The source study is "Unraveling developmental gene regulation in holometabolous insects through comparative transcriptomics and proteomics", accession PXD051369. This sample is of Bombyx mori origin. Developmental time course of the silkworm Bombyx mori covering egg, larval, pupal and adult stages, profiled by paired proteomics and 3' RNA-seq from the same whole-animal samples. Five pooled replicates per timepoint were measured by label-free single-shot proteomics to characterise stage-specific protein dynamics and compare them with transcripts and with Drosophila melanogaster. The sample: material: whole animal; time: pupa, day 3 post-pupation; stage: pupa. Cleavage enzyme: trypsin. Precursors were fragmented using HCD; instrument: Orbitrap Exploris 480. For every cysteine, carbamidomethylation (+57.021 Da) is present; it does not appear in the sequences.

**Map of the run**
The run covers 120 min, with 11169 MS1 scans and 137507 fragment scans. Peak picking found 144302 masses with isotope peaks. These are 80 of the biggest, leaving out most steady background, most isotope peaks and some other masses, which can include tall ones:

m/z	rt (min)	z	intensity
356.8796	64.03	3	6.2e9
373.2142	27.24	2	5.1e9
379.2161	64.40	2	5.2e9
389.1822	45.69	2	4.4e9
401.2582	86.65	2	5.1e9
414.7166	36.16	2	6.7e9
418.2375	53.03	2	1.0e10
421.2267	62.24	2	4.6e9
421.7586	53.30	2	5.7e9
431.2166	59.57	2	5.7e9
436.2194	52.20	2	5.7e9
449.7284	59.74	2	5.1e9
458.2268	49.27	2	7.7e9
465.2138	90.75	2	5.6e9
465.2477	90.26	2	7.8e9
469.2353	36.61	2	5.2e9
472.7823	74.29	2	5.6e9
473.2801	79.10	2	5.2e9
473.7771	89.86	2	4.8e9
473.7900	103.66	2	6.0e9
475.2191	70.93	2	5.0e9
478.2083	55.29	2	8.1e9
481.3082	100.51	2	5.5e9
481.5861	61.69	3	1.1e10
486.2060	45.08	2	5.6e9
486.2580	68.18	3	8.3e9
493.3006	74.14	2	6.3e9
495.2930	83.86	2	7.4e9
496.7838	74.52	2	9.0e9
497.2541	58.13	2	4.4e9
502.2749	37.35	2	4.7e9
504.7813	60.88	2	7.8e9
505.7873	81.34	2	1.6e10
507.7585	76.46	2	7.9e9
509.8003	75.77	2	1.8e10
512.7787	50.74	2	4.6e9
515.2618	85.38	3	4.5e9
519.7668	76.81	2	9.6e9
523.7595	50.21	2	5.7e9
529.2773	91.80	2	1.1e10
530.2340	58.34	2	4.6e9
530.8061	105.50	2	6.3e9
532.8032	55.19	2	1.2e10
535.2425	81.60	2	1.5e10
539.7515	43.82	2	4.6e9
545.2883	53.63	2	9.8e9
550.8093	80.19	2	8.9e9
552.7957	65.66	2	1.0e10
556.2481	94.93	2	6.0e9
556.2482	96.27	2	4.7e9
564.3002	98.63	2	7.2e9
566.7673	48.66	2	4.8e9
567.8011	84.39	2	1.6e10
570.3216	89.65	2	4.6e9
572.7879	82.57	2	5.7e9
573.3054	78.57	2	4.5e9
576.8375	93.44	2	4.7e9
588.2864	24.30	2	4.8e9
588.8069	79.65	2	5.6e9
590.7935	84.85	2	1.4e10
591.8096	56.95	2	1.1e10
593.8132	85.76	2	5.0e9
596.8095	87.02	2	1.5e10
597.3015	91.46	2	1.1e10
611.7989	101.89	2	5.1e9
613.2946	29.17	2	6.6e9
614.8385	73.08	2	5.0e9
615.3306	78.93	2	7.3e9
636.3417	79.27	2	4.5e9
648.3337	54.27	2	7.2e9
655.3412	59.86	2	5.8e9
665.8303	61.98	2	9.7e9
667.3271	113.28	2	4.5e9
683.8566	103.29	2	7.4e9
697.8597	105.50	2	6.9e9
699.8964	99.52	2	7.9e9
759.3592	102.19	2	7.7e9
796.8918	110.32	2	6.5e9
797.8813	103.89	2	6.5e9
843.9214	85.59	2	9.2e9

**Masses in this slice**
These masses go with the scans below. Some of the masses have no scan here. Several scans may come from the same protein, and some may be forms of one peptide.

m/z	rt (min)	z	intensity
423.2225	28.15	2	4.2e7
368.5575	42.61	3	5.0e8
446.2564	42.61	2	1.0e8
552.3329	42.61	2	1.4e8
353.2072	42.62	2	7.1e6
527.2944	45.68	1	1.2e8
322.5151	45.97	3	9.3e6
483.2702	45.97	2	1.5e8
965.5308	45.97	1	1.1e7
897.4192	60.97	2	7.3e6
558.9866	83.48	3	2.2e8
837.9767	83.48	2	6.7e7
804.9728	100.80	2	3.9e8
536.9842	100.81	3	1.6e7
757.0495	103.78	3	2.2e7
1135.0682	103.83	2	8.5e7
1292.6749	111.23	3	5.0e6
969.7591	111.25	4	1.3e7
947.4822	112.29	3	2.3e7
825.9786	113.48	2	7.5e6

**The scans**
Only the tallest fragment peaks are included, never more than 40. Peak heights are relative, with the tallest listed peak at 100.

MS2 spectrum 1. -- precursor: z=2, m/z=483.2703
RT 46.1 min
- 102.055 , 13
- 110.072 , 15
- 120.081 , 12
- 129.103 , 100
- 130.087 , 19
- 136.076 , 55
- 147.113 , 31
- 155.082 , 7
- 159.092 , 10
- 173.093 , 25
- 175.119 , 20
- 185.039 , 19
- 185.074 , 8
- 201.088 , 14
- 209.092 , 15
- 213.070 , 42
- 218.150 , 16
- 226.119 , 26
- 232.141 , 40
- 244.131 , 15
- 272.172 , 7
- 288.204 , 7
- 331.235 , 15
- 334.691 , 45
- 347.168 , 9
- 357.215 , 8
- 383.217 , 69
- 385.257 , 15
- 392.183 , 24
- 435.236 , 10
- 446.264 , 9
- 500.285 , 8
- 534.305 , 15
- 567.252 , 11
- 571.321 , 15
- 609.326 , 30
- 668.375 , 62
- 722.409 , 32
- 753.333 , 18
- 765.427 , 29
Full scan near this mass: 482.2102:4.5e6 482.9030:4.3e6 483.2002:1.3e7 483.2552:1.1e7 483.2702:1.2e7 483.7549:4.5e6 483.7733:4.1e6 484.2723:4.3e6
Putative peptide: DKIYDLAK
Assignment confidence: 99%
Source protein: DUF1907 domain-containing protein (101745847, A0A8R2QUA0)
Peak annotations:
- 102.055 , 13 = unassigned
- 110.072 , 15 = unassigned
- 120.081 , 12 = unassigned
- 129.103 , 100 = y1-H2O
- 130.087 , 19 = y1-NH3
- 136.076 , 55 = imm. Y
- 147.113 , 31 = y1
- 155.082 , 7 = unassigned
- 159.092 , 10 = unassigned
- 173.093 , 25 = unassigned
- 175.119 , 20 = unassigned
- 185.039 , 19 = unassigned
- 185.074 , 8 = unassigned
- 201.088 , 14 = unassigned
- 209.092 , 15 = unassigned
- 213.070 , 42 = unassigned
- 218.150 , 16 = y2
- 226.119 , 26 = b2-H2O
- 232.141 , 40 = unassigned
- 244.131 , 15 = b2
- 272.172 , 7 = unassigned
- 288.204 , 7 = unassigned
- 331.235 , 15 = y3
- 334.691 , 45 = unassigned
- 347.168 , 9 = unassigned
- 357.215 , 8 = b3
- 383.217 , 69 = unassigned
- 385.257 , 15 = unassigned
- 392.183 , 24 = int(IYD)
- 435.236 , 10 = unassigned
- 446.264 , 9 = y4
- 500.285 , 8 = unassigned
- 534.305 , 15 = unassigned
- 567.252 , 11 = unassigned
- 571.321 , 15 = unassigned
- 609.326 , 30 = y5
- 668.375 , 62 = unassigned
- 722.409 , 32 = y6
- 753.333 , 18 = unassigned
- 765.427 , 29 = unassigned

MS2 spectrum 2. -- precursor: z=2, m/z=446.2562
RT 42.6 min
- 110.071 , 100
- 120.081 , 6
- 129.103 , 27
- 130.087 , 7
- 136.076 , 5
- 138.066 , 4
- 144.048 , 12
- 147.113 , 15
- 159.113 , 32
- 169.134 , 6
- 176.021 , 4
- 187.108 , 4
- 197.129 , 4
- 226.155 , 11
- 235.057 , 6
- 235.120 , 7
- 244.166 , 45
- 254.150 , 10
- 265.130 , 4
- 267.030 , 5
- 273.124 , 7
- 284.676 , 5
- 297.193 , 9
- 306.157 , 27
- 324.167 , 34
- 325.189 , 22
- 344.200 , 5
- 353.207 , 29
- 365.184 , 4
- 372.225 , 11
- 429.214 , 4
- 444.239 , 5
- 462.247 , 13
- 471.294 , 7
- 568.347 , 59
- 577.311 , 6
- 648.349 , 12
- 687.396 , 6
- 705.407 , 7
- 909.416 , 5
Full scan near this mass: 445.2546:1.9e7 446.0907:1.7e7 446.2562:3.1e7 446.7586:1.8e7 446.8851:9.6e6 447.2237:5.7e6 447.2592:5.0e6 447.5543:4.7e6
Putative peptide: SVHPVGAPK
Assignment confidence: 99%
Source protein: DUF1907 domain-containing protein (101745847, A0A8R2QUA0)
Peak annotations:
- 110.071 , 100 = imm. H
- 120.081 , 6 = unassigned
- 129.103 , 27 = y1-H2O
- 130.087 , 7 = y1-NH3
- 136.076 , 5 = unassigned
- 138.066 , 4 = unassigned
- 144.048 , 12 = unassigned
- 147.113 , 15 = y1
- 159.113 , 32 = a2
- 169.134 , 6 = int(PV-CO)
- 176.021 , 4 = unassigned
- 187.108 , 4 = b2
- 197.129 , 4 = int(PV)
- 226.155 , 11 = y2-H2O
- 235.057 , 6 = unassigned
- 235.120 , 7 = int(HP)
- 244.166 , 45 = y2
- 254.150 , 10 = int(PVG)
- 265.130 , 4 = unassigned
- 267.030 , 5 = unassigned
- 273.124 , 7 = unassigned
- 284.676 , 5 = y6^2
- 297.193 , 9 = y3-H2O
- 306.157 , 27 = b3-H2O
- 324.167 , 34 = b3
- 325.189 , 22 = int(PVGA)
- 344.200 , 5 = unassigned
- 353.207 , 29 = y7^2
- 365.184 , 4 = unassigned
- 372.225 , 11 = y4
- 429.214 , 4 = unassigned
- 444.239 , 5 = unassigned
- 462.247 , 13 = unassigned
- 471.294 , 7 = y5
- 568.347 , 59 = y6
- 577.311 , 6 = b6
- 648.349 , 12 = b7
- 687.396 , 6 = unassigned
- 705.407 , 7 = y7
- 909.416 , 5 = unassigned

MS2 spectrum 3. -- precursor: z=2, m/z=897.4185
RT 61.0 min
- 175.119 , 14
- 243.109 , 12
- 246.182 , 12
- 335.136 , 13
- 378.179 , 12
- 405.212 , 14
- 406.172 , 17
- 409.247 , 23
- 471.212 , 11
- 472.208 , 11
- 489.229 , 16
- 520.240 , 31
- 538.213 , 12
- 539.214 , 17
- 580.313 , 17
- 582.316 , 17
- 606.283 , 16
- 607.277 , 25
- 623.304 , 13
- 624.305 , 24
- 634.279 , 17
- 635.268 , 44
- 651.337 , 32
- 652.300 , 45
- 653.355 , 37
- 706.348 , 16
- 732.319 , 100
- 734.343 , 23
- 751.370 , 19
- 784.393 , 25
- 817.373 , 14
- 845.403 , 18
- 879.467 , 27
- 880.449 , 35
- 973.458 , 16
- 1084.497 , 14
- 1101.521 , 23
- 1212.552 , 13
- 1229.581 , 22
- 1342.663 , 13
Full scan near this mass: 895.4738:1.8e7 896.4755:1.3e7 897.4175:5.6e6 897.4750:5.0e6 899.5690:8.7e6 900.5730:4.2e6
Putative peptide: GSSGYLQQQLPN(deam)DETR
Assignment confidence: 95%
Source protein: DUF1907 domain-containing protein (101745847, A0A8R2QUA0)
Peak annotations:
- 175.119 , 14 = y1
- 243.109 , 12 = unassigned
- 246.182 , 12 = unassigned
- 335.136 , 13 = unassigned
- 378.179 , 12 = unassigned
- 405.212 , 14 = y3
- 406.172 , 17 = unassigned
- 409.247 , 23 = unassigned
- 471.212 , 11 = unassigned
- 472.208 , 11 = unassigned
- 489.229 , 16 = unassigned
- 520.240 , 31 = y4
- 538.213 , 12 = unassigned
- 539.214 , 17 = unassigned
- 580.313 , 17 = unassigned
- 582.316 , 17 = unassigned
- 606.283 , 16 = y10-H2O^2
- 607.277 , 25 = unassigned
- 623.304 , 13 = unassigned
- 624.305 , 24 = unassigned
- 634.279 , 17 = unassigned
- 635.268 , 44 = y5
- 651.337 , 32 = unassigned
- 652.300 , 45 = unassigned
- 653.355 , 37 = unassigned
- 706.348 , 16 = unassigned
- 732.319 , 100 = y6
- 734.343 , 23 = unassigned
- 751.370 , 19 = unassigned
- 784.393 , 25 = unassigned
- 817.373 , 14 = unassigned
- 845.403 , 18 = y7
- 879.467 , 27 = unassigned
- 880.449 , 35 = unassigned
- 973.458 , 16 = y8
- 1084.497 , 14 = y9-NH3
- 1101.521 , 23 = y9
- 1212.552 , 13 = y10-NH3
- 1229.581 , 22 = y10
- 1342.663 , 13 = y11

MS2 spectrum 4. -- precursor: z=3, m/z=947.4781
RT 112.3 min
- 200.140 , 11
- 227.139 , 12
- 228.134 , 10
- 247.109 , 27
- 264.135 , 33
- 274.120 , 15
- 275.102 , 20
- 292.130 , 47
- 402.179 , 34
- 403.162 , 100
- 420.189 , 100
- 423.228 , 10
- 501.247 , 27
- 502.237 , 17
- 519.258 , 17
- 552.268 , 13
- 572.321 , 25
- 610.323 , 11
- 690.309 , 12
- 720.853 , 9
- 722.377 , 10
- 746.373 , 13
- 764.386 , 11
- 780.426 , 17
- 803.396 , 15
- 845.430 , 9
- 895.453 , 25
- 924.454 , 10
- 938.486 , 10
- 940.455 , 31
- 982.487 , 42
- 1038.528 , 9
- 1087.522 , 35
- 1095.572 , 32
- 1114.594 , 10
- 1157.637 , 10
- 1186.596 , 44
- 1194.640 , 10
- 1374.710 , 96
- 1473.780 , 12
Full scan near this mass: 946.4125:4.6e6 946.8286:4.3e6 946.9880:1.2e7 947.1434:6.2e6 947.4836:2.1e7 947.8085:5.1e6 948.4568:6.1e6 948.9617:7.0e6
Putative peptide: EKELYTPPLDEVACVLSN(deam)GLTTNFK selected as M+1
Assignment confidence: 70%
Source protein: DUF1907 domain-containing protein (101745847, A0A8R2QUA0), if the peptide is right
Peak annotations:
- 200.140 , 11 = unassigned
- 227.139 , 12 = unassigned
- 228.134 , 10 = unassigned
- 247.109 , 27 = unassigned
- 264.135 , 33 = unassigned
- 274.120 , 15 = unassigned
- 275.102 , 20 = unassigned
- 292.130 , 47 = unassigned
- 402.179 , 34 = unassigned
- 403.162 , 100 = unassigned
- 420.189 , 100 = unassigned
- 423.228 , 10 = int(PPLD)
- 501.247 , 27 = unassigned
- 502.237 , 17 = unassigned
- 519.258 , 17 = unassigned
- 552.268 , 13 = int(PPLDE)
- 572.321 , 25 = unassigned
- 610.323 , 11 = y5
- 690.309 , 12 = unassigned
- 720.853 , 9 = unassigned
- 722.377 , 10 = unassigned
- 746.373 , 13 = b6-H2O
- 764.386 , 11 = b6
- 780.426 , 17 = y7
- 803.396 , 15 = unassigned
- 845.430 , 9 = unassigned
- 895.453 , 25 = y8
- 924.454 , 10 = unassigned
- 938.486 , 10 = unassigned
- 940.455 , 31 = unassigned
- 982.487 , 42 = y9
- 1038.528 , 9 = y19^2
- 1087.522 , 35 = unassigned
- 1095.572 , 32 = y10
- 1114.594 , 10 = unassigned
- 1157.637 , 10 = unassigned
- 1186.596 , 44 = b10
- 1194.640 , 10 = y11
- 1374.710 , 96 = unassigned
- 1473.780 , 12 = unassigned

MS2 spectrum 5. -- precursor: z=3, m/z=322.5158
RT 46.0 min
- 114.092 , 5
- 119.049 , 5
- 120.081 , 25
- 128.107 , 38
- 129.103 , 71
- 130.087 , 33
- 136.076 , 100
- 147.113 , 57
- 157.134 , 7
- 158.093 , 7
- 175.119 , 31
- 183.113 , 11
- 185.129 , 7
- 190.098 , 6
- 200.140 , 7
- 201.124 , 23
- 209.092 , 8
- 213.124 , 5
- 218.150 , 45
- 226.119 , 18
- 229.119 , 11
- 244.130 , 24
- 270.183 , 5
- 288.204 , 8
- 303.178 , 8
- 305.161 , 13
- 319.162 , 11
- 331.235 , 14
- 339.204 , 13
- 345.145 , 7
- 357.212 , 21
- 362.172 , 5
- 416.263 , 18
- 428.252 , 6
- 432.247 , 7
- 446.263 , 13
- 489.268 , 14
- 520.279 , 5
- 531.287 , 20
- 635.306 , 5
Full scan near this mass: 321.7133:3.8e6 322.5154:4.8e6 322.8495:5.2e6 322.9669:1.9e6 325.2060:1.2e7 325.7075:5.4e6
Same neutral mass as scan 1, at another charge and at about the same time. Recurring here: that scan's b2, b3, y1, y2, y3 and y4.
Putative peptide: DKIYDLAK
Assignment confidence: 99%
Source protein: DUF1907 domain-containing protein (101745847, A0A8R2QUA0)
Peak annotations:
- 114.092 , 5 = unassigned
- 119.049 , 5 = unassigned
- 120.081 , 25 = unassigned
- 128.107 , 38 = unassigned
- 129.103 , 71 = y1-H2O
- 130.087 , 33 = y1-NH3
- 136.076 , 100 = imm. Y
- 147.113 , 57 = y1
- 157.134 , 7 = int(LA-CO)
- 158.093 , 7 = unassigned
- 175.119 , 31 = unassigned
- 183.113 , 11 = unassigned
- 185.129 , 7 = int(LA)
- 190.098 , 6 = unassigned
- 200.140 , 7 = y2-H2O
- 201.124 , 23 = y2-NH3
- 209.092 , 8 = unassigned
- 213.124 , 5 = unassigned
- 218.150 , 45 = y2
- 226.119 , 18 = b2-H2O
- 229.119 , 11 = int(DL)
- 244.130 , 24 = b2
- 270.183 , 5 = unassigned
- 288.204 , 8 = unassigned
- 303.178 , 8 = unassigned
- 305.161 , 13 = unassigned
- 319.162 , 11 = unassigned
- 331.235 , 14 = y3
- 339.204 , 13 = b3-H2O
- 345.145 , 7 = unassigned
- 357.212 , 21 = b3
- 362.172 , 5 = unassigned
- 416.263 , 18 = unassigned
- 428.252 , 6 = y4-H2O
- 432.247 , 7 = unassigned
- 446.263 , 13 = y4
- 489.268 , 14 = unassigned
- 520.279 , 5 = b4
- 531.287 , 20 = unassigned
- 635.306 , 5 = b5

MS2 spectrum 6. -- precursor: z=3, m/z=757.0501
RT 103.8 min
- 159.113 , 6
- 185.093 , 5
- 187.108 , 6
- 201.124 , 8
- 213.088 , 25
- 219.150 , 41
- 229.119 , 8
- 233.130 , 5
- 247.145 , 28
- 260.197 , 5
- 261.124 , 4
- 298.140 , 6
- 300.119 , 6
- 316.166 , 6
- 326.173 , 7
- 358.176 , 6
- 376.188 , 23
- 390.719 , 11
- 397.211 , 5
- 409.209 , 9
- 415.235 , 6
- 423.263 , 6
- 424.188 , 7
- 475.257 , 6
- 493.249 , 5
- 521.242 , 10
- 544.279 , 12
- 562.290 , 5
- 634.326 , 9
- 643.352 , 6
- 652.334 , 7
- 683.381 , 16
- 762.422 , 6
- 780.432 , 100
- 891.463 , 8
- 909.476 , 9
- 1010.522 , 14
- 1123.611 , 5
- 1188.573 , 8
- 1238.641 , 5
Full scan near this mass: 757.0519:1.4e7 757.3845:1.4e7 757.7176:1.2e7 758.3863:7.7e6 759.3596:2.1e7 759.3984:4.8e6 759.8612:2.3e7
Putative peptide: FVEVSVADSPDLTEPPYYLK
Assignment confidence: 99%
Source protein: DUF1907 domain-containing protein (101745847, A0A8R2QUA0)
Peak annotations:
- 159.113 , 6 = int(VS-CO)
- 185.093 , 5 = int(SP)
- 187.108 , 6 = int(VS)
- 201.124 , 8 = int(VE-CO)
- 213.088 , 25 = int(PD)
- 219.150 , 41 = a2
- 229.119 , 8 = int(VE)
- 233.130 , 5 = int(PY-CO)
- 247.145 , 28 = b2
- 260.197 , 5 = y2
- 261.124 , 4 = int(PY)
- 298.140 , 6 = unassigned
- 300.119 , 6 = int(DSP)
- 316.166 , 6 = unassigned
- 326.173 , 7 = int(PDL)
- 358.176 , 6 = b3-H2O
- 376.188 , 23 = b3
- 390.719 , 11 = y6^2
- 397.211 , 5 = unassigned
- 409.209 , 9 = unassigned
- 415.235 , 6 = unassigned
- 423.263 , 6 = y3
- 424.188 , 7 = int(PYY)
- 475.257 , 6 = b4
- 493.249 , 5 = unassigned
- 521.242 , 10 = int(PPYY)
- 544.279 , 12 = b5-H2O
- 562.290 , 5 = b5
- 634.326 , 9 = int(PPYYL)
- 643.352 , 6 = b6-H2O
- 652.334 , 7 = unassigned
- 683.381 , 16 = y5
- 762.422 , 6 = unassigned
- 780.432 , 100 = y6
- 891.463 , 8 = y7-H2O
- 909.476 , 9 = y7
- 1010.522 , 14 = y8
- 1123.611 , 5 = y9
- 1188.573 , 8 = unassigned
- 1238.641 , 5 = y10

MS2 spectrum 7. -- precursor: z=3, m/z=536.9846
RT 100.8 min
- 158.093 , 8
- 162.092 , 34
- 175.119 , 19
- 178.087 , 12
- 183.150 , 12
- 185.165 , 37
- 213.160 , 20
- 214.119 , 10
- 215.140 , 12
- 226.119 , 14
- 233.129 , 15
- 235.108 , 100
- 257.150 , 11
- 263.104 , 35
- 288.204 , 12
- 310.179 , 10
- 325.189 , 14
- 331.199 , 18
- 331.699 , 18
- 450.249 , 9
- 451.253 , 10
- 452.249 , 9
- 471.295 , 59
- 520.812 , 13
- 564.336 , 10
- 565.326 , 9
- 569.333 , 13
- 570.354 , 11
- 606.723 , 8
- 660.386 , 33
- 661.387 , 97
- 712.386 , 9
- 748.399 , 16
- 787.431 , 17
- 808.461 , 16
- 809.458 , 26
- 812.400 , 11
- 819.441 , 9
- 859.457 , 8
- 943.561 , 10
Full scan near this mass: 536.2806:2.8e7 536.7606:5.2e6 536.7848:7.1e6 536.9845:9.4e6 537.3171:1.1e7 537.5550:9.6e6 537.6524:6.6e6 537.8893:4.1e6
Putative peptide: LVEIGGPPYLVPQVK
Assignment confidence: 90%
Source protein: DUF1907 domain-containing protein (101745847, A0A8R2QUA0)
Peak annotations:
- 158.093 , 8 = unassigned
- 162.092 , 34 = unassigned
- 175.119 , 19 = unassigned
- 178.087 , 12 = unassigned
- 183.150 , 12 = unassigned
- 185.165 , 37 = a2
- 213.160 , 20 = b2
- 214.119 , 10 = unassigned
- 215.140 , 12 = unassigned
- 226.119 , 14 = unassigned
- 233.129 , 15 = unassigned
- 235.108 , 100 = unassigned
- 257.150 , 11 = unassigned
- 263.104 , 35 = unassigned
- 288.204 , 12 = unassigned
- 310.179 , 10 = unassigned
- 325.189 , 14 = int(VPQ)
- 331.199 , 18 = unassigned
- 331.699 , 18 = unassigned
- 450.249 , 9 = unassigned
- 451.253 , 10 = unassigned
- 452.249 , 9 = unassigned
- 471.295 , 59 = y4
- 520.812 , 13 = y9^2
- 564.336 , 10 = unassigned
- 565.326 , 9 = unassigned
- 569.333 , 13 = b6
- 570.354 , 11 = y5
- 606.723 , 8 = unassigned
- 660.386 , 33 = unassigned
- 661.387 , 97 = unassigned
- 712.386 , 9 = unassigned
- 748.399 , 16 = unassigned
- 787.431 , 17 = unassigned
- 808.461 , 16 = unassigned
- 809.458 , 26 = unassigned
- 812.400 , 11 = unassigned
- 819.441 , 9 = unassigned
- 859.457 , 8 = unassigned
- 943.561 , 10 = y8

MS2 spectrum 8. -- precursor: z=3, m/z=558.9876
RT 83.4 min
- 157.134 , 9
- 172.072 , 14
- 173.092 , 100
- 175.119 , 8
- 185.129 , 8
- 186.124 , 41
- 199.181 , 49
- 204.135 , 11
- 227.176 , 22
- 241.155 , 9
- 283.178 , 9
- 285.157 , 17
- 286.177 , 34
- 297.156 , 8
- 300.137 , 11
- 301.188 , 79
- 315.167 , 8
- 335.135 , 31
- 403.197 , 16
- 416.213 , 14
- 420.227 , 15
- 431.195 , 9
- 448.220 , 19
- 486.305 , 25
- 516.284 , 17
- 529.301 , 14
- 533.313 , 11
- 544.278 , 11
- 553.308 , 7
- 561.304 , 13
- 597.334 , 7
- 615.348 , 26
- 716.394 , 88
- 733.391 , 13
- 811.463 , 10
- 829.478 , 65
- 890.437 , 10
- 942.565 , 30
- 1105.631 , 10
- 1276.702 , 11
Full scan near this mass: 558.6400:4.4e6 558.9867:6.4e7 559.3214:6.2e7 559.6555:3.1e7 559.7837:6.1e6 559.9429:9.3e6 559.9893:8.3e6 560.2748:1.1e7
Putative peptide: TALLGNYLLTEGKPGK
Assignment confidence: 99%
Source protein: DUF1907 domain-containing protein (101745847, A0A8R2QUA0)
Peak annotations:
- 157.134 , 9 = int(AL-CO)
- 172.072 , 14 = int(GN)
- 173.092 , 100 = b2
- 175.119 , 8 = unassigned
- 185.129 , 8 = int(AL)
- 186.124 , 41 = y2-H2O
- 199.181 , 49 = int(LL-CO)
- 204.135 , 11 = y2
- 227.176 , 22 = int(LL)
- 241.155 , 9 = unassigned
- 283.178 , 9 = y3-H2O
- 285.157 , 17 = int(LGN)
- 286.177 , 34 = b3
- 297.156 , 8 = int(EGK-H2O)
- 300.137 , 11 = unassigned
- 301.188 , 79 = y3
- 315.167 , 8 = int(EGK)
- 335.135 , 31 = int(GNY)
- 403.197 , 16 = unassigned
- 416.213 , 14 = int(TEGK)
- 420.227 , 15 = unassigned
- 431.195 , 9 = unassigned
- 448.220 , 19 = int(LGNY)
- 486.305 , 25 = y5
- 516.284 , 17 = unassigned
- 529.301 , 14 = unassigned
- 533.313 , 11 = unassigned
- 544.278 , 11 = unassigned
- 553.308 , 7 = unassigned
- 561.304 , 13 = unassigned
- 597.334 , 7 = y6-H2O
- 615.348 , 26 = y6
- 716.394 , 88 = y7
- 733.391 , 13 = b7
- 811.463 , 10 = y8-H2O
- 829.478 , 65 = y8
- 890.437 , 10 = unassigned
- 942.565 , 30 = y9
- 1105.631 , 10 = y10
- 1276.702 , 11 = y12

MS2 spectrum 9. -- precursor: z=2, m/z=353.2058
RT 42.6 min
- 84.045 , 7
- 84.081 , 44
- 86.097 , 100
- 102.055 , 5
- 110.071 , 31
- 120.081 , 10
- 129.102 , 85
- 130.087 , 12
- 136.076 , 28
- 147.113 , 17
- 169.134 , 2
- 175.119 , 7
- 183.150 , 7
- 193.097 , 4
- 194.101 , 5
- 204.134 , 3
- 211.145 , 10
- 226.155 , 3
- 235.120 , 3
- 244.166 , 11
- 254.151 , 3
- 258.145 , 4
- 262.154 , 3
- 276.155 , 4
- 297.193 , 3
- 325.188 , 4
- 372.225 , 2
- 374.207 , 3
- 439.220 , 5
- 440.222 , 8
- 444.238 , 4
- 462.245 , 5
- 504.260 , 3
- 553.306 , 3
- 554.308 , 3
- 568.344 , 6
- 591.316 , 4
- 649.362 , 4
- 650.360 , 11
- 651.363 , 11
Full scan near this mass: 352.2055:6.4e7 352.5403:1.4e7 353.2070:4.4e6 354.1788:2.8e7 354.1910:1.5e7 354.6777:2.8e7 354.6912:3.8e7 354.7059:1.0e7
Against scan 2, the neutral mass is about 186.10 Da lighter. The two peak together, so the shorter may have broken off the longer in the ion source. Shared peaks include scan 2's y1, y2, y4 and y6. Moved by the same mass: that scan's b7 to 462.245 (b5 here).
Putative peptide: HPVGAPK
Assignment confidence: 99%
Source protein: DUF1907 domain-containing protein (101745847, A0A8R2QUA0)
Peak annotations:
- 84.045 , 7 = unassigned
- 84.081 , 44 = imm. K-NH3
- 86.097 , 100 = unassigned
- 102.055 , 5 = unassigned
- 110.071 , 31 = imm. H
- 120.081 , 10 = unassigned
- 129.102 , 85 = y1-H2O
- 130.087 , 12 = y1-NH3
- 136.076 , 28 = unassigned
- 147.113 , 17 = y1
- 169.134 , 2 = unassigned
- 175.119 , 7 = unassigned
- 183.150 , 7 = unassigned
- 193.097 , 4 = unassigned
- 194.101 , 5 = unassigned
- 204.134 , 3 = unassigned
- 211.145 , 10 = unassigned
- 226.155 , 3 = y2-H2O
- 235.120 , 3 = b2
- 244.166 , 11 = y2
- 254.151 , 3 = unassigned
- 258.145 , 4 = unassigned
- 262.154 , 3 = unassigned
- 276.155 , 4 = unassigned
- 297.193 , 3 = y3-H2O
- 325.188 , 4 = unassigned
- 372.225 , 2 = y4
- 374.207 , 3 = unassigned
- 439.220 , 5 = unassigned
- 440.222 , 8 = unassigned
- 444.238 , 4 = b5-H2O
- 462.245 , 5 = b5
- 504.260 , 3 = unassigned
- 553.306 , 3 = unassigned
- 554.308 , 3 = unassigned
- 568.344 , 6 = y6
- 591.316 , 4 = unassigned
- 649.362 , 4 = unassigned
- 650.360 , 11 = unassigned
- 651.363 , 11 = unassigned

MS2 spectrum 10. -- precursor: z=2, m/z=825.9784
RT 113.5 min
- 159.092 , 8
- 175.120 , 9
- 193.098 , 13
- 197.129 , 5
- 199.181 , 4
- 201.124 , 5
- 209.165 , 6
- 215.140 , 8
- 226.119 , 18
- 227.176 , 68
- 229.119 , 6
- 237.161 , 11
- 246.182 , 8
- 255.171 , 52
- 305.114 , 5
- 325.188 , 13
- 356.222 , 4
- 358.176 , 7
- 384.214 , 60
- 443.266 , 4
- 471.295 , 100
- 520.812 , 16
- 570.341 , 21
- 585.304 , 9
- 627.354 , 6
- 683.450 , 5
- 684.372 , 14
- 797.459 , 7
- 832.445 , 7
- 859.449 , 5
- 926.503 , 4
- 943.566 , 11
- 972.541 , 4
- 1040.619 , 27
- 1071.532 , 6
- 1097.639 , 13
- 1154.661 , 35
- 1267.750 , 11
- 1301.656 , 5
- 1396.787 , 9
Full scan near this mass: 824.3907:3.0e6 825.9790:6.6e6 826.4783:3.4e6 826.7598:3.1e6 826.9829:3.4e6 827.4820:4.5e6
Against scan 7, the neutral mass is about 42.01 Da heavier. The peaks in common include scan 7's y4, y8 and y9^2. Moved by the same mass: scan 7's b2 to 255.171.
Putative peptide: (ac)-LVEIGGPPYLVPQVK
Assignment confidence: 85%
Source protein: DUF1907 domain-containing protein (101745847, A0A8R2QUA0)
Peak annotations:
- 159.092 , 8 = unassigned
- 175.120 , 9 = unassigned
- 193.098 , 13 = unassigned
- 197.129 , 5 = int(VP)
- 199.181 , 4 = unassigned
- 201.124 , 5 = int(VE-CO)
- 209.165 , 6 = unassigned
- 215.140 , 8 = unassigned
- 226.119 , 18 = int(PQ)
- 227.176 , 68 = a2
- 229.119 , 6 = int(VE)
- 237.161 , 11 = b2-H2O
- 246.182 , 8 = y2
- 255.171 , 52 = b2
- 305.114 , 5 = unassigned
- 325.188 , 13 = int(VPQ)
- 356.222 , 4 = a3
- 358.176 , 7 = int(PPY)
- 384.214 , 60 = b3
- 443.266 , 4 = unassigned
- 471.295 , 100 = y4
- 520.812 , 16 = y9^2
- 570.341 , 21 = unassigned
- 585.304 , 9 = unassigned
- 627.354 , 6 = unassigned
- 683.450 , 5 = y6
- 684.372 , 14 = unassigned
- 797.459 , 7 = unassigned
- 832.445 , 7 = unassigned
- 859.449 , 5 = unassigned
- 926.503 , 4 = unassigned
- 943.566 , 11 = y8
- 972.541 , 4 = unassigned
- 1040.619 , 27 = y9
- 1071.532 , 6 = unassigned
- 1097.639 , 13 = y10
- 1154.661 , 35 = y11
- 1267.750 , 11 = y12
- 1301.656 , 5 = unassigned
- 1396.787 , 9 = y13

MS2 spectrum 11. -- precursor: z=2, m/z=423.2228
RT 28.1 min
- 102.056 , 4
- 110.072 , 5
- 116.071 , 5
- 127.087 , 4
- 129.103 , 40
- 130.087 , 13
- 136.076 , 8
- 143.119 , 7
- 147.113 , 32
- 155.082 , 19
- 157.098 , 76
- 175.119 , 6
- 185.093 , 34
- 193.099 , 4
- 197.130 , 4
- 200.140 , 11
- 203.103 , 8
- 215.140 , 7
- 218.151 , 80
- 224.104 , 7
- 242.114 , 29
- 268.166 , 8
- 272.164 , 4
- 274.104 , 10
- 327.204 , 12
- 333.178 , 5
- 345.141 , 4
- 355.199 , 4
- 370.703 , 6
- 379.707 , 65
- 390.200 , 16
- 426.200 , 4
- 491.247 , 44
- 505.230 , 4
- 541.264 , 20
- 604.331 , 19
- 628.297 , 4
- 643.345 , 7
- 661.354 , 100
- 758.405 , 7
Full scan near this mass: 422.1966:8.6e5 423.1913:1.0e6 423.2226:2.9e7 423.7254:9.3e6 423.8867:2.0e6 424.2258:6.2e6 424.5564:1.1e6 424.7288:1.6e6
Putative peptide: SPGLTGDAK
Assignment confidence: 99%
Source protein: DUF1907 domain-containing protein (101745847, A0A8R2QUA0)
Peak annotations:
- 102.056 , 4 = unassigned
- 110.072 , 5 = unassigned
- 116.071 , 5 = unassigned
- 127.087 , 4 = int(PG-CO)
- 129.103 , 40 = y1-H2O
- 130.087 , 13 = y1-NH3
- 136.076 , 8 = unassigned
- 143.119 , 7 = unassigned
- 147.113 , 32 = y1
- 155.082 , 19 = int(PG)
- 157.098 , 76 = a2
- 175.119 , 6 = unassigned
- 185.093 , 34 = b2
- 193.099 , 4 = unassigned
- 197.130 , 4 = int(LT-H2O)
- 200.140 , 11 = y2-H2O
- 203.103 , 8 = unassigned
- 215.140 , 7 = int(LT)
- 218.151 , 80 = y2
- 224.104 , 7 = b3-H2O
- 242.114 , 29 = b3
- 268.166 , 8 = int(PGL)
- 272.164 , 4 = unassigned
- 274.104 , 10 = int(TGD)
- 327.204 , 12 = a4
- 333.178 , 5 = y3
- 345.141 , 4 = int(TGDA)
- 355.199 , 4 = b4
- 370.703 , 6 = y8-H2O^2
- 379.707 , 65 = y8^2
- 390.200 , 16 = y4
- 426.200 , 4 = unassigned
- 491.247 , 44 = y5
- 505.230 , 4 = unassigned
- 541.264 , 20 = int(PGLTGD)
- 604.331 , 19 = y6
- 628.297 , 4 = b7
- 643.345 , 7 = y7-H2O
- 661.354 , 100 = y7
- 758.405 , 7 = y8

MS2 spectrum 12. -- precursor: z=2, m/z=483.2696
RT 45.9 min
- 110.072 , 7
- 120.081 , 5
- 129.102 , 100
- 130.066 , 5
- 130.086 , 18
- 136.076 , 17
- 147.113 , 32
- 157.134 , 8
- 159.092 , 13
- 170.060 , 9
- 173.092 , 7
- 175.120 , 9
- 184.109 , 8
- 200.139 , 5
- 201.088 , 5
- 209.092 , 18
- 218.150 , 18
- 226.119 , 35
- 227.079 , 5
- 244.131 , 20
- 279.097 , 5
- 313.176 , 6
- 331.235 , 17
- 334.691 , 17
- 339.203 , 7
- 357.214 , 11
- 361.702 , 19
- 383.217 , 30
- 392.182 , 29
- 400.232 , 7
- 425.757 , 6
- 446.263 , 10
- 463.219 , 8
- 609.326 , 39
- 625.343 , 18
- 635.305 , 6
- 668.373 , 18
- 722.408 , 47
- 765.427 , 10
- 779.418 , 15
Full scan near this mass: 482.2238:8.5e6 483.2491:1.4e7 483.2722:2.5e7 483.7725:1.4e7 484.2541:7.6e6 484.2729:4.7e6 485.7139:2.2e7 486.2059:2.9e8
The same neutral mass as scan 5, in a different charge state and at about the same time. Recurring here: that scan's b2, b3, b5, y1, y2, y3 and y4.
Putative peptide: DKIYDLAK
Assignment confidence: 99%
Source protein: DUF1907 domain-containing protein (101745847, A0A8R2QUA0)
Peak annotations:
- 110.072 , 7 = unassigned
- 120.081 , 5 = unassigned
- 129.102 , 100 = y1-H2O
- 130.066 , 5 = unassigned
- 130.086 , 18 = y1-NH3
- 136.076 , 17 = imm. Y
- 147.113 , 32 = y1
- 157.134 , 8 = unassigned
- 159.092 , 13 = unassigned
- 170.060 , 9 = unassigned
- 173.092 , 7 = unassigned
- 175.120 , 9 = unassigned
- 184.109 , 8 = unassigned
- 200.139 , 5 = y2-H2O
- 201.088 , 5 = unassigned
- 209.092 , 18 = unassigned
- 218.150 , 18 = y2
- 226.119 , 35 = b2-H2O
- 227.079 , 5 = unassigned
- 244.131 , 20 = b2
- 279.097 , 5 = int(YD)
- 313.176 , 6 = unassigned
- 331.235 , 17 = y3
- 334.691 , 17 = unassigned
- 339.203 , 7 = b3-H2O
- 357.214 , 11 = b3
- 361.702 , 19 = unassigned
- 383.217 , 30 = unassigned
- 392.182 , 29 = int(IYD)
- 400.232 , 7 = unassigned
- 425.757 , 6 = y7^2
- 446.263 , 10 = y4
- 463.219 , 8 = int(YDLA)
- 609.326 , 39 = y5
- 625.343 , 18 = unassigned
- 635.305 , 6 = b5
- 668.373 , 18 = unassigned
- 722.408 , 47 = y6
- 765.427 , 10 = unassigned
- 779.418 , 15 = unassigned

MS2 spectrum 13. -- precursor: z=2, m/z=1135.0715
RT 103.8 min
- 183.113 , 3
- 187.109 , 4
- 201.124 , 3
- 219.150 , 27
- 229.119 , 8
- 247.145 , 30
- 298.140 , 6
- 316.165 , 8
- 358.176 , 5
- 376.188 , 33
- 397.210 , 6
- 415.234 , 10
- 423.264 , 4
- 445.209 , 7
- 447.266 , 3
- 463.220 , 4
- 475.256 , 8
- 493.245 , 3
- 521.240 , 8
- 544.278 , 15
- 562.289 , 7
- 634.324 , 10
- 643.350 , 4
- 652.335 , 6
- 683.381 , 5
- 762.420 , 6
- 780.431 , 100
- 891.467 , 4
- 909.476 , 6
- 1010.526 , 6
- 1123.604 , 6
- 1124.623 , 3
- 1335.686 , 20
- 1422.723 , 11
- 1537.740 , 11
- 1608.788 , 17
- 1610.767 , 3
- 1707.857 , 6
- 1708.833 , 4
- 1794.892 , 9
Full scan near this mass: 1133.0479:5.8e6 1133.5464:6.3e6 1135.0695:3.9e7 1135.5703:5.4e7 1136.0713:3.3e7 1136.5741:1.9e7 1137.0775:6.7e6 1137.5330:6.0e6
Same neutral mass as scan 6, in a different charge state and at about the same time. Recurring here: scan 6's b4, b5, y3, y5, y6, y7, y8 and y9.
Putative peptide: FVEVSVADSPDLTEPPYYLK
Assignment confidence: 99%
Source protein: DUF1907 domain-containing protein (101745847, A0A8R2QUA0)
Peak annotations:
- 183.113 , 3 = unassigned
- 187.109 , 4 = int(VS)
- 201.124 , 3 = int(VE-CO)
- 219.150 , 27 = a2
- 229.119 , 8 = int(VE)
- 247.145 , 30 = b2
- 298.140 , 6 = unassigned
- 316.165 , 8 = unassigned
- 358.176 , 5 = b3-H2O
- 376.188 , 33 = b3
- 397.210 , 6 = unassigned
- 415.234 , 10 = unassigned
- 423.264 , 4 = y3
- 445.209 , 7 = unassigned
- 447.266 , 3 = unassigned
- 463.220 , 4 = unassigned
- 475.256 , 8 = b4
- 493.245 , 3 = unassigned
- 521.240 , 8 = int(PPYY)
- 544.278 , 15 = b5-H2O
- 562.289 , 7 = b5
- 634.324 , 10 = int(PPYYL)
- 643.350 , 4 = b6-H2O
- 652.335 , 6 = unassigned
- 683.381 , 5 = y5
- 762.420 , 6 = unassigned
- 780.431 , 100 = y6
- 891.467 , 4 = y7-H2O
- 909.476 , 6 = y7
- 1010.526 , 6 = y8
- 1123.604 , 6 = y9
- 1124.623 , 3 = unassigned
- 1335.686 , 20 = y11
- 1422.723 , 11 = y12
- 1537.740 , 11 = y13
- 1608.788 , 17 = y14
- 1610.767 , 3 = unassigned
- 1707.857 , 6 = y15
- 1708.833 , 4 = unassigned
- 1794.892 , 9 = y16

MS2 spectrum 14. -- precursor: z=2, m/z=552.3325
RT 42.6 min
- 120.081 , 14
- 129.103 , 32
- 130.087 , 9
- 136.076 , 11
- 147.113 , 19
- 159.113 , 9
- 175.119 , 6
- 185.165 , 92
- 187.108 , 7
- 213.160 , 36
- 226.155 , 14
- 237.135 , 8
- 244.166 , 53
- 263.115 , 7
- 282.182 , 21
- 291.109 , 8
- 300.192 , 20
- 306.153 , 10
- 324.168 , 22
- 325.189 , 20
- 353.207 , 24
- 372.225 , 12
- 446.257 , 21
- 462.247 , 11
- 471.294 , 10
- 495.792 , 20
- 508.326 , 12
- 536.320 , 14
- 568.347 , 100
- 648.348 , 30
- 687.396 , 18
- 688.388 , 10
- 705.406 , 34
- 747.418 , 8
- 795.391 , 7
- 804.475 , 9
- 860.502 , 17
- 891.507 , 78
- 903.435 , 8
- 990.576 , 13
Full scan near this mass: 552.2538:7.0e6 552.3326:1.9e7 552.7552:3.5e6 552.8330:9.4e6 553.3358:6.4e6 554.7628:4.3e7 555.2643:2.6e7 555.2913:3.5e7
Against scan 2, the neutral mass is about 212.15 Da heavier. The two peak together, so the shorter may have broken off the longer in the ion source. Recurring here: that scan's y1, y2, y4, y5, y6, y7 and y7^2. Moved by the same mass: that scan's b3 to 536.320 (b5 here), b7 to 860.502 (b9 here).
Putative peptide: IVSVHPVGAPK
Assignment confidence: 99%
Source protein: DUF1907 domain-containing protein (101745847, A0A8R2QUA0)
Peak annotations:
- 120.081 , 14 = unassigned
- 129.103 , 32 = y1-H2O
- 130.087 , 9 = y1-NH3
- 136.076 , 11 = unassigned
- 147.113 , 19 = y1
- 159.113 , 9 = int(VS-CO)
- 175.119 , 6 = unassigned
- 185.165 , 92 = a2
- 187.108 , 7 = int(VS)
- 213.160 , 36 = b2
- 226.155 , 14 = y2-H2O
- 237.135 , 8 = int(VH)
- 244.166 , 53 = y2
- 263.115 , 7 = unassigned
- 282.182 , 21 = b3-H2O
- 291.109 , 8 = unassigned
- 300.192 , 20 = b3
- 306.153 , 10 = unassigned
- 324.168 , 22 = int(SVH)
- 325.189 , 20 = int(PVGA)
- 353.207 , 24 = y7^2
- 372.225 , 12 = y4
- 446.257 , 21 = y9^2
- 462.247 , 11 = unassigned
- 471.294 , 10 = y5
- 495.792 , 20 = y10^2
- 508.326 , 12 = a5
- 536.320 , 14 = b5
- 568.347 , 100 = y6
- 648.348 , 30 = unassigned
- 687.396 , 18 = unassigned
- 688.388 , 10 = unassigned
- 705.406 , 34 = y7
- 747.418 , 8 = unassigned
- 795.391 , 7 = unassigned
- 804.475 , 9 = y8
- 860.502 , 17 = b9
- 891.507 , 78 = y9
- 903.435 , 8 = unassigned
- 990.576 , 13 = y10

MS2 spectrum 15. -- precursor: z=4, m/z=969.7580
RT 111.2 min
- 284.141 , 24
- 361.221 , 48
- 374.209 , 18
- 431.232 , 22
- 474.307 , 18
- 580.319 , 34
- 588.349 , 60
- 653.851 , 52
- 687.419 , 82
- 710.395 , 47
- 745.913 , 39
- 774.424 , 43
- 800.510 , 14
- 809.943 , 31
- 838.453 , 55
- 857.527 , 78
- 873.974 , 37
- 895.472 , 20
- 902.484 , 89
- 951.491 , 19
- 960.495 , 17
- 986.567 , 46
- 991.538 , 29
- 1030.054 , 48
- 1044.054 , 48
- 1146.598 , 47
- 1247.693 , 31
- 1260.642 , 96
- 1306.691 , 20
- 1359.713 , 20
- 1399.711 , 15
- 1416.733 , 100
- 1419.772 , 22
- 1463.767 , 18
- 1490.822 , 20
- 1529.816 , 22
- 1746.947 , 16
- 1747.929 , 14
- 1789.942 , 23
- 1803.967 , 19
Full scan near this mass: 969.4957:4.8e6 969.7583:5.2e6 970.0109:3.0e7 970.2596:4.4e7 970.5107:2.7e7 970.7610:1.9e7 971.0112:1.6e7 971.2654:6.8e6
Putative peptide: LLEHLNRDPAFLAGAGAGPWPYLGVNCEGIVNLSVR
Assignment confidence: 99%
Source protein: DUF1907 domain-containing protein (101745847, A0A8R2QUA0)
Peak annotations:
- 284.141 , 24 = int(PW)
- 361.221 , 48 = y3
- 374.209 , 18 = int(PYL)
- 431.232 , 22 = int(PYLG)
- 474.307 , 18 = y4
- 580.319 , 34 = b10^2
- 588.349 , 60 = y5
- 653.851 , 52 = b11^2
- 687.419 , 82 = y6
- 710.395 , 47 = b12^2
- 745.913 , 39 = b13^2
- 774.424 , 43 = b14^2
- 800.510 , 14 = y7
- 809.943 , 31 = b15^2
- 838.453 , 55 = b16^2
- 857.527 , 78 = y8
- 873.974 , 37 = b17^2
- 895.472 , 20 = y16^2
- 902.484 , 89 = b18^2
- 951.491 , 19 = unassigned
- 960.495 , 17 = unassigned
- 986.567 , 46 = y9
- 991.538 , 29 = b8
- 1030.054 , 48 = unassigned
- 1044.054 , 48 = b20^2
- 1146.598 , 47 = y10
- 1247.693 , 31 = unassigned
- 1260.642 , 96 = y11
- 1306.691 , 20 = b11
- 1359.713 , 20 = y12
- 1399.711 , 15 = y13-NH3
- 1416.733 , 100 = y13
- 1419.772 , 22 = b12
- 1463.767 , 18 = unassigned
- 1490.822 , 20 = b13
- 1529.816 , 22 = y14
- 1746.947 , 16 = b17
- 1747.929 , 14 = unassigned
- 1789.942 , 23 = y16
- 1803.967 , 19 = b18

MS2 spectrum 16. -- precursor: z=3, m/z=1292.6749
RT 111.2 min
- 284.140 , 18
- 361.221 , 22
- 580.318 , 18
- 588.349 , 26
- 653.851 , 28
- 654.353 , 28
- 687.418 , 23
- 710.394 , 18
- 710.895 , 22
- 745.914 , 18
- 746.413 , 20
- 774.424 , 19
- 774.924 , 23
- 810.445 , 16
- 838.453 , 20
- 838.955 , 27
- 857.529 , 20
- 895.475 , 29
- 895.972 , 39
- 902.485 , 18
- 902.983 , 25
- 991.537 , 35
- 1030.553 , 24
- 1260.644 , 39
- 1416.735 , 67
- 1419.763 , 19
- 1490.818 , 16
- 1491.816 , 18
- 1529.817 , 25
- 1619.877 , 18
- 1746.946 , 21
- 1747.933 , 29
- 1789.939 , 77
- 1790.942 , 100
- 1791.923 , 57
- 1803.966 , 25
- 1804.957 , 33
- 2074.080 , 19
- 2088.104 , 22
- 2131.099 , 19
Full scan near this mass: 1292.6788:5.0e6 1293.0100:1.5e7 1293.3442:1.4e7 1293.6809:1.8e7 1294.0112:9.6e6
The same neutral mass as scan 15, in a different charge state and at about the same time. Recurring here: scan 15's y5, y6, y8, y11, y13, y14, y16 and y16^2.
Putative peptide: LLEHLNRDPAFLAGAGAGPWPYLGVNCEGIVNLSVR
Assignment confidence: 90%
Source protein: DUF1907 domain-containing protein (101745847, A0A8R2QUA0)
Peak annotations:
- 284.140 , 18 = int(PW)
- 361.221 , 22 = y3
- 580.318 , 18 = b10^2
- 588.349 , 26 = y5
- 653.851 , 28 = b11^2
- 654.353 , 28 = b11^2 isotope
- 687.418 , 23 = y6
- 710.394 , 18 = b12^2
- 710.895 , 22 = b12^2 isotope
- 745.914 , 18 = b13^2
- 746.413 , 20 = b13^2 isotope
- 774.424 , 19 = b14^2
- 774.924 , 23 = b14^2 isotope
- 810.445 , 16 = unassigned
- 838.453 , 20 = b16^2
- 838.955 , 27 = b16^2 isotope
- 857.529 , 20 = y8
- 895.475 , 29 = y16^2
- 895.972 , 39 = y16^2 isotope
- 902.485 , 18 = b18^2
- 902.983 , 25 = b18^2 isotope
- 991.537 , 35 = b8
- 1030.553 , 24 = unassigned
- 1260.644 , 39 = y11
- 1416.735 , 67 = y13
- 1419.763 , 19 = unassigned
- 1490.818 , 16 = b13
- 1491.816 , 18 = b13 isotope
- 1529.817 , 25 = y14
- 1619.877 , 18 = unassigned
- 1746.946 , 21 = b17
- 1747.933 , 29 = unassigned
- 1789.939 , 77 = y16
- 1790.942 , 100 = y16 isotope
- 1791.923 , 57 = unassigned
- 1803.966 , 25 = b18
- 1804.957 , 33 = b18 isotope
- 2074.080 , 19 = unassigned
- 2088.104 , 22 = unassigned
- 2131.099 , 19 = unassigned

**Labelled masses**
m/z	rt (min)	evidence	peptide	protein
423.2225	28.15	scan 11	SPGLTGDAK	DUF1907 domain-containing protein (A0A8R2QUA0)
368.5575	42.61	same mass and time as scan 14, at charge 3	IVSVHPVGAPK	DUF1907 domain-containing protein (A0A8R2QUA0)
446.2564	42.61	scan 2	SVHPVGAPK	DUF1907 domain-containing protein (A0A8R2QUA0)
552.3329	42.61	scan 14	IVSVHPVGAPK	DUF1907 domain-containing protein (A0A8R2QUA0)
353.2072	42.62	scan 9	HPVGAPK	DUF1907 domain-containing protein (A0A8R2QUA0)
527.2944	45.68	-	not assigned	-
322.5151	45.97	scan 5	DKIYDLAK	DUF1907 domain-containing protein (A0A8R2QUA0)
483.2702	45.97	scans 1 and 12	DKIYDLAK	DUF1907 domain-containing protein (A0A8R2QUA0)
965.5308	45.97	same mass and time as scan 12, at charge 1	DKIYDLAK	DUF1907 domain-containing protein (A0A8R2QUA0)
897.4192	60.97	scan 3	GSSGYLQQQLPN(deam)DETR	DUF1907 domain-containing protein (A0A8R2QUA0)
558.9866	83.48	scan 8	TALLGNYLLTEGKPGK	DUF1907 domain-containing protein (A0A8R2QUA0)
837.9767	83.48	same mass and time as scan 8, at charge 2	TALLGNYLLTEGKPGK	DUF1907 domain-containing protein (A0A8R2QUA0)
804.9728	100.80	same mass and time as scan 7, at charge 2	LVEIGGPPYLVPQVK	DUF1907 domain-containing protein (A0A8R2QUA0)
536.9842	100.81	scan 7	LVEIGGPPYLVPQVK	DUF1907 domain-containing protein (A0A8R2QUA0)
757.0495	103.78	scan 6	FVEVSVADSPDLTEPPYYLK	DUF1907 domain-containing protein (A0A8R2QUA0)
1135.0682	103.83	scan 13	FVEVSVADSPDLTEPPYYLK	DUF1907 domain-containing protein (A0A8R2QUA0)
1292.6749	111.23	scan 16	LLEHLNRDPAFLAGAGAGPWPYLGVNCEGIVNLSVR	DUF1907 domain-containing protein (A0A8R2QUA0)
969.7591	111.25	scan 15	LLEHLNRDPAFLAGAGAGPWPYLGVNCEGIVNLSVR	DUF1907 domain-containing protein (A0A8R2QUA0)
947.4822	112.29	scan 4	EKELYTPPLDEVACVLSN(deam)GLTTNFK selected as M+1 (uncertain)	DUF1907 domain-containing protein (A0A8R2QUA0), if the peptide is right
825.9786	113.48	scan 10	(ac)-LVEIGGPPYLVPQVK	DUF1907 domain-containing protein (A0A8R2QUA0)

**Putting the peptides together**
- Scans 1, 2, 3, 5, 6, 7, 8, 9, 10, 11, 12, 13, 14, 15 and 16: 10 peptides of DUF1907 domain-containing protein (101745847, A0A8R2QUA0). These scans cover residues 64-107, 109-152 and 162-204 of its 353 residues. Scan 4 may belong here too.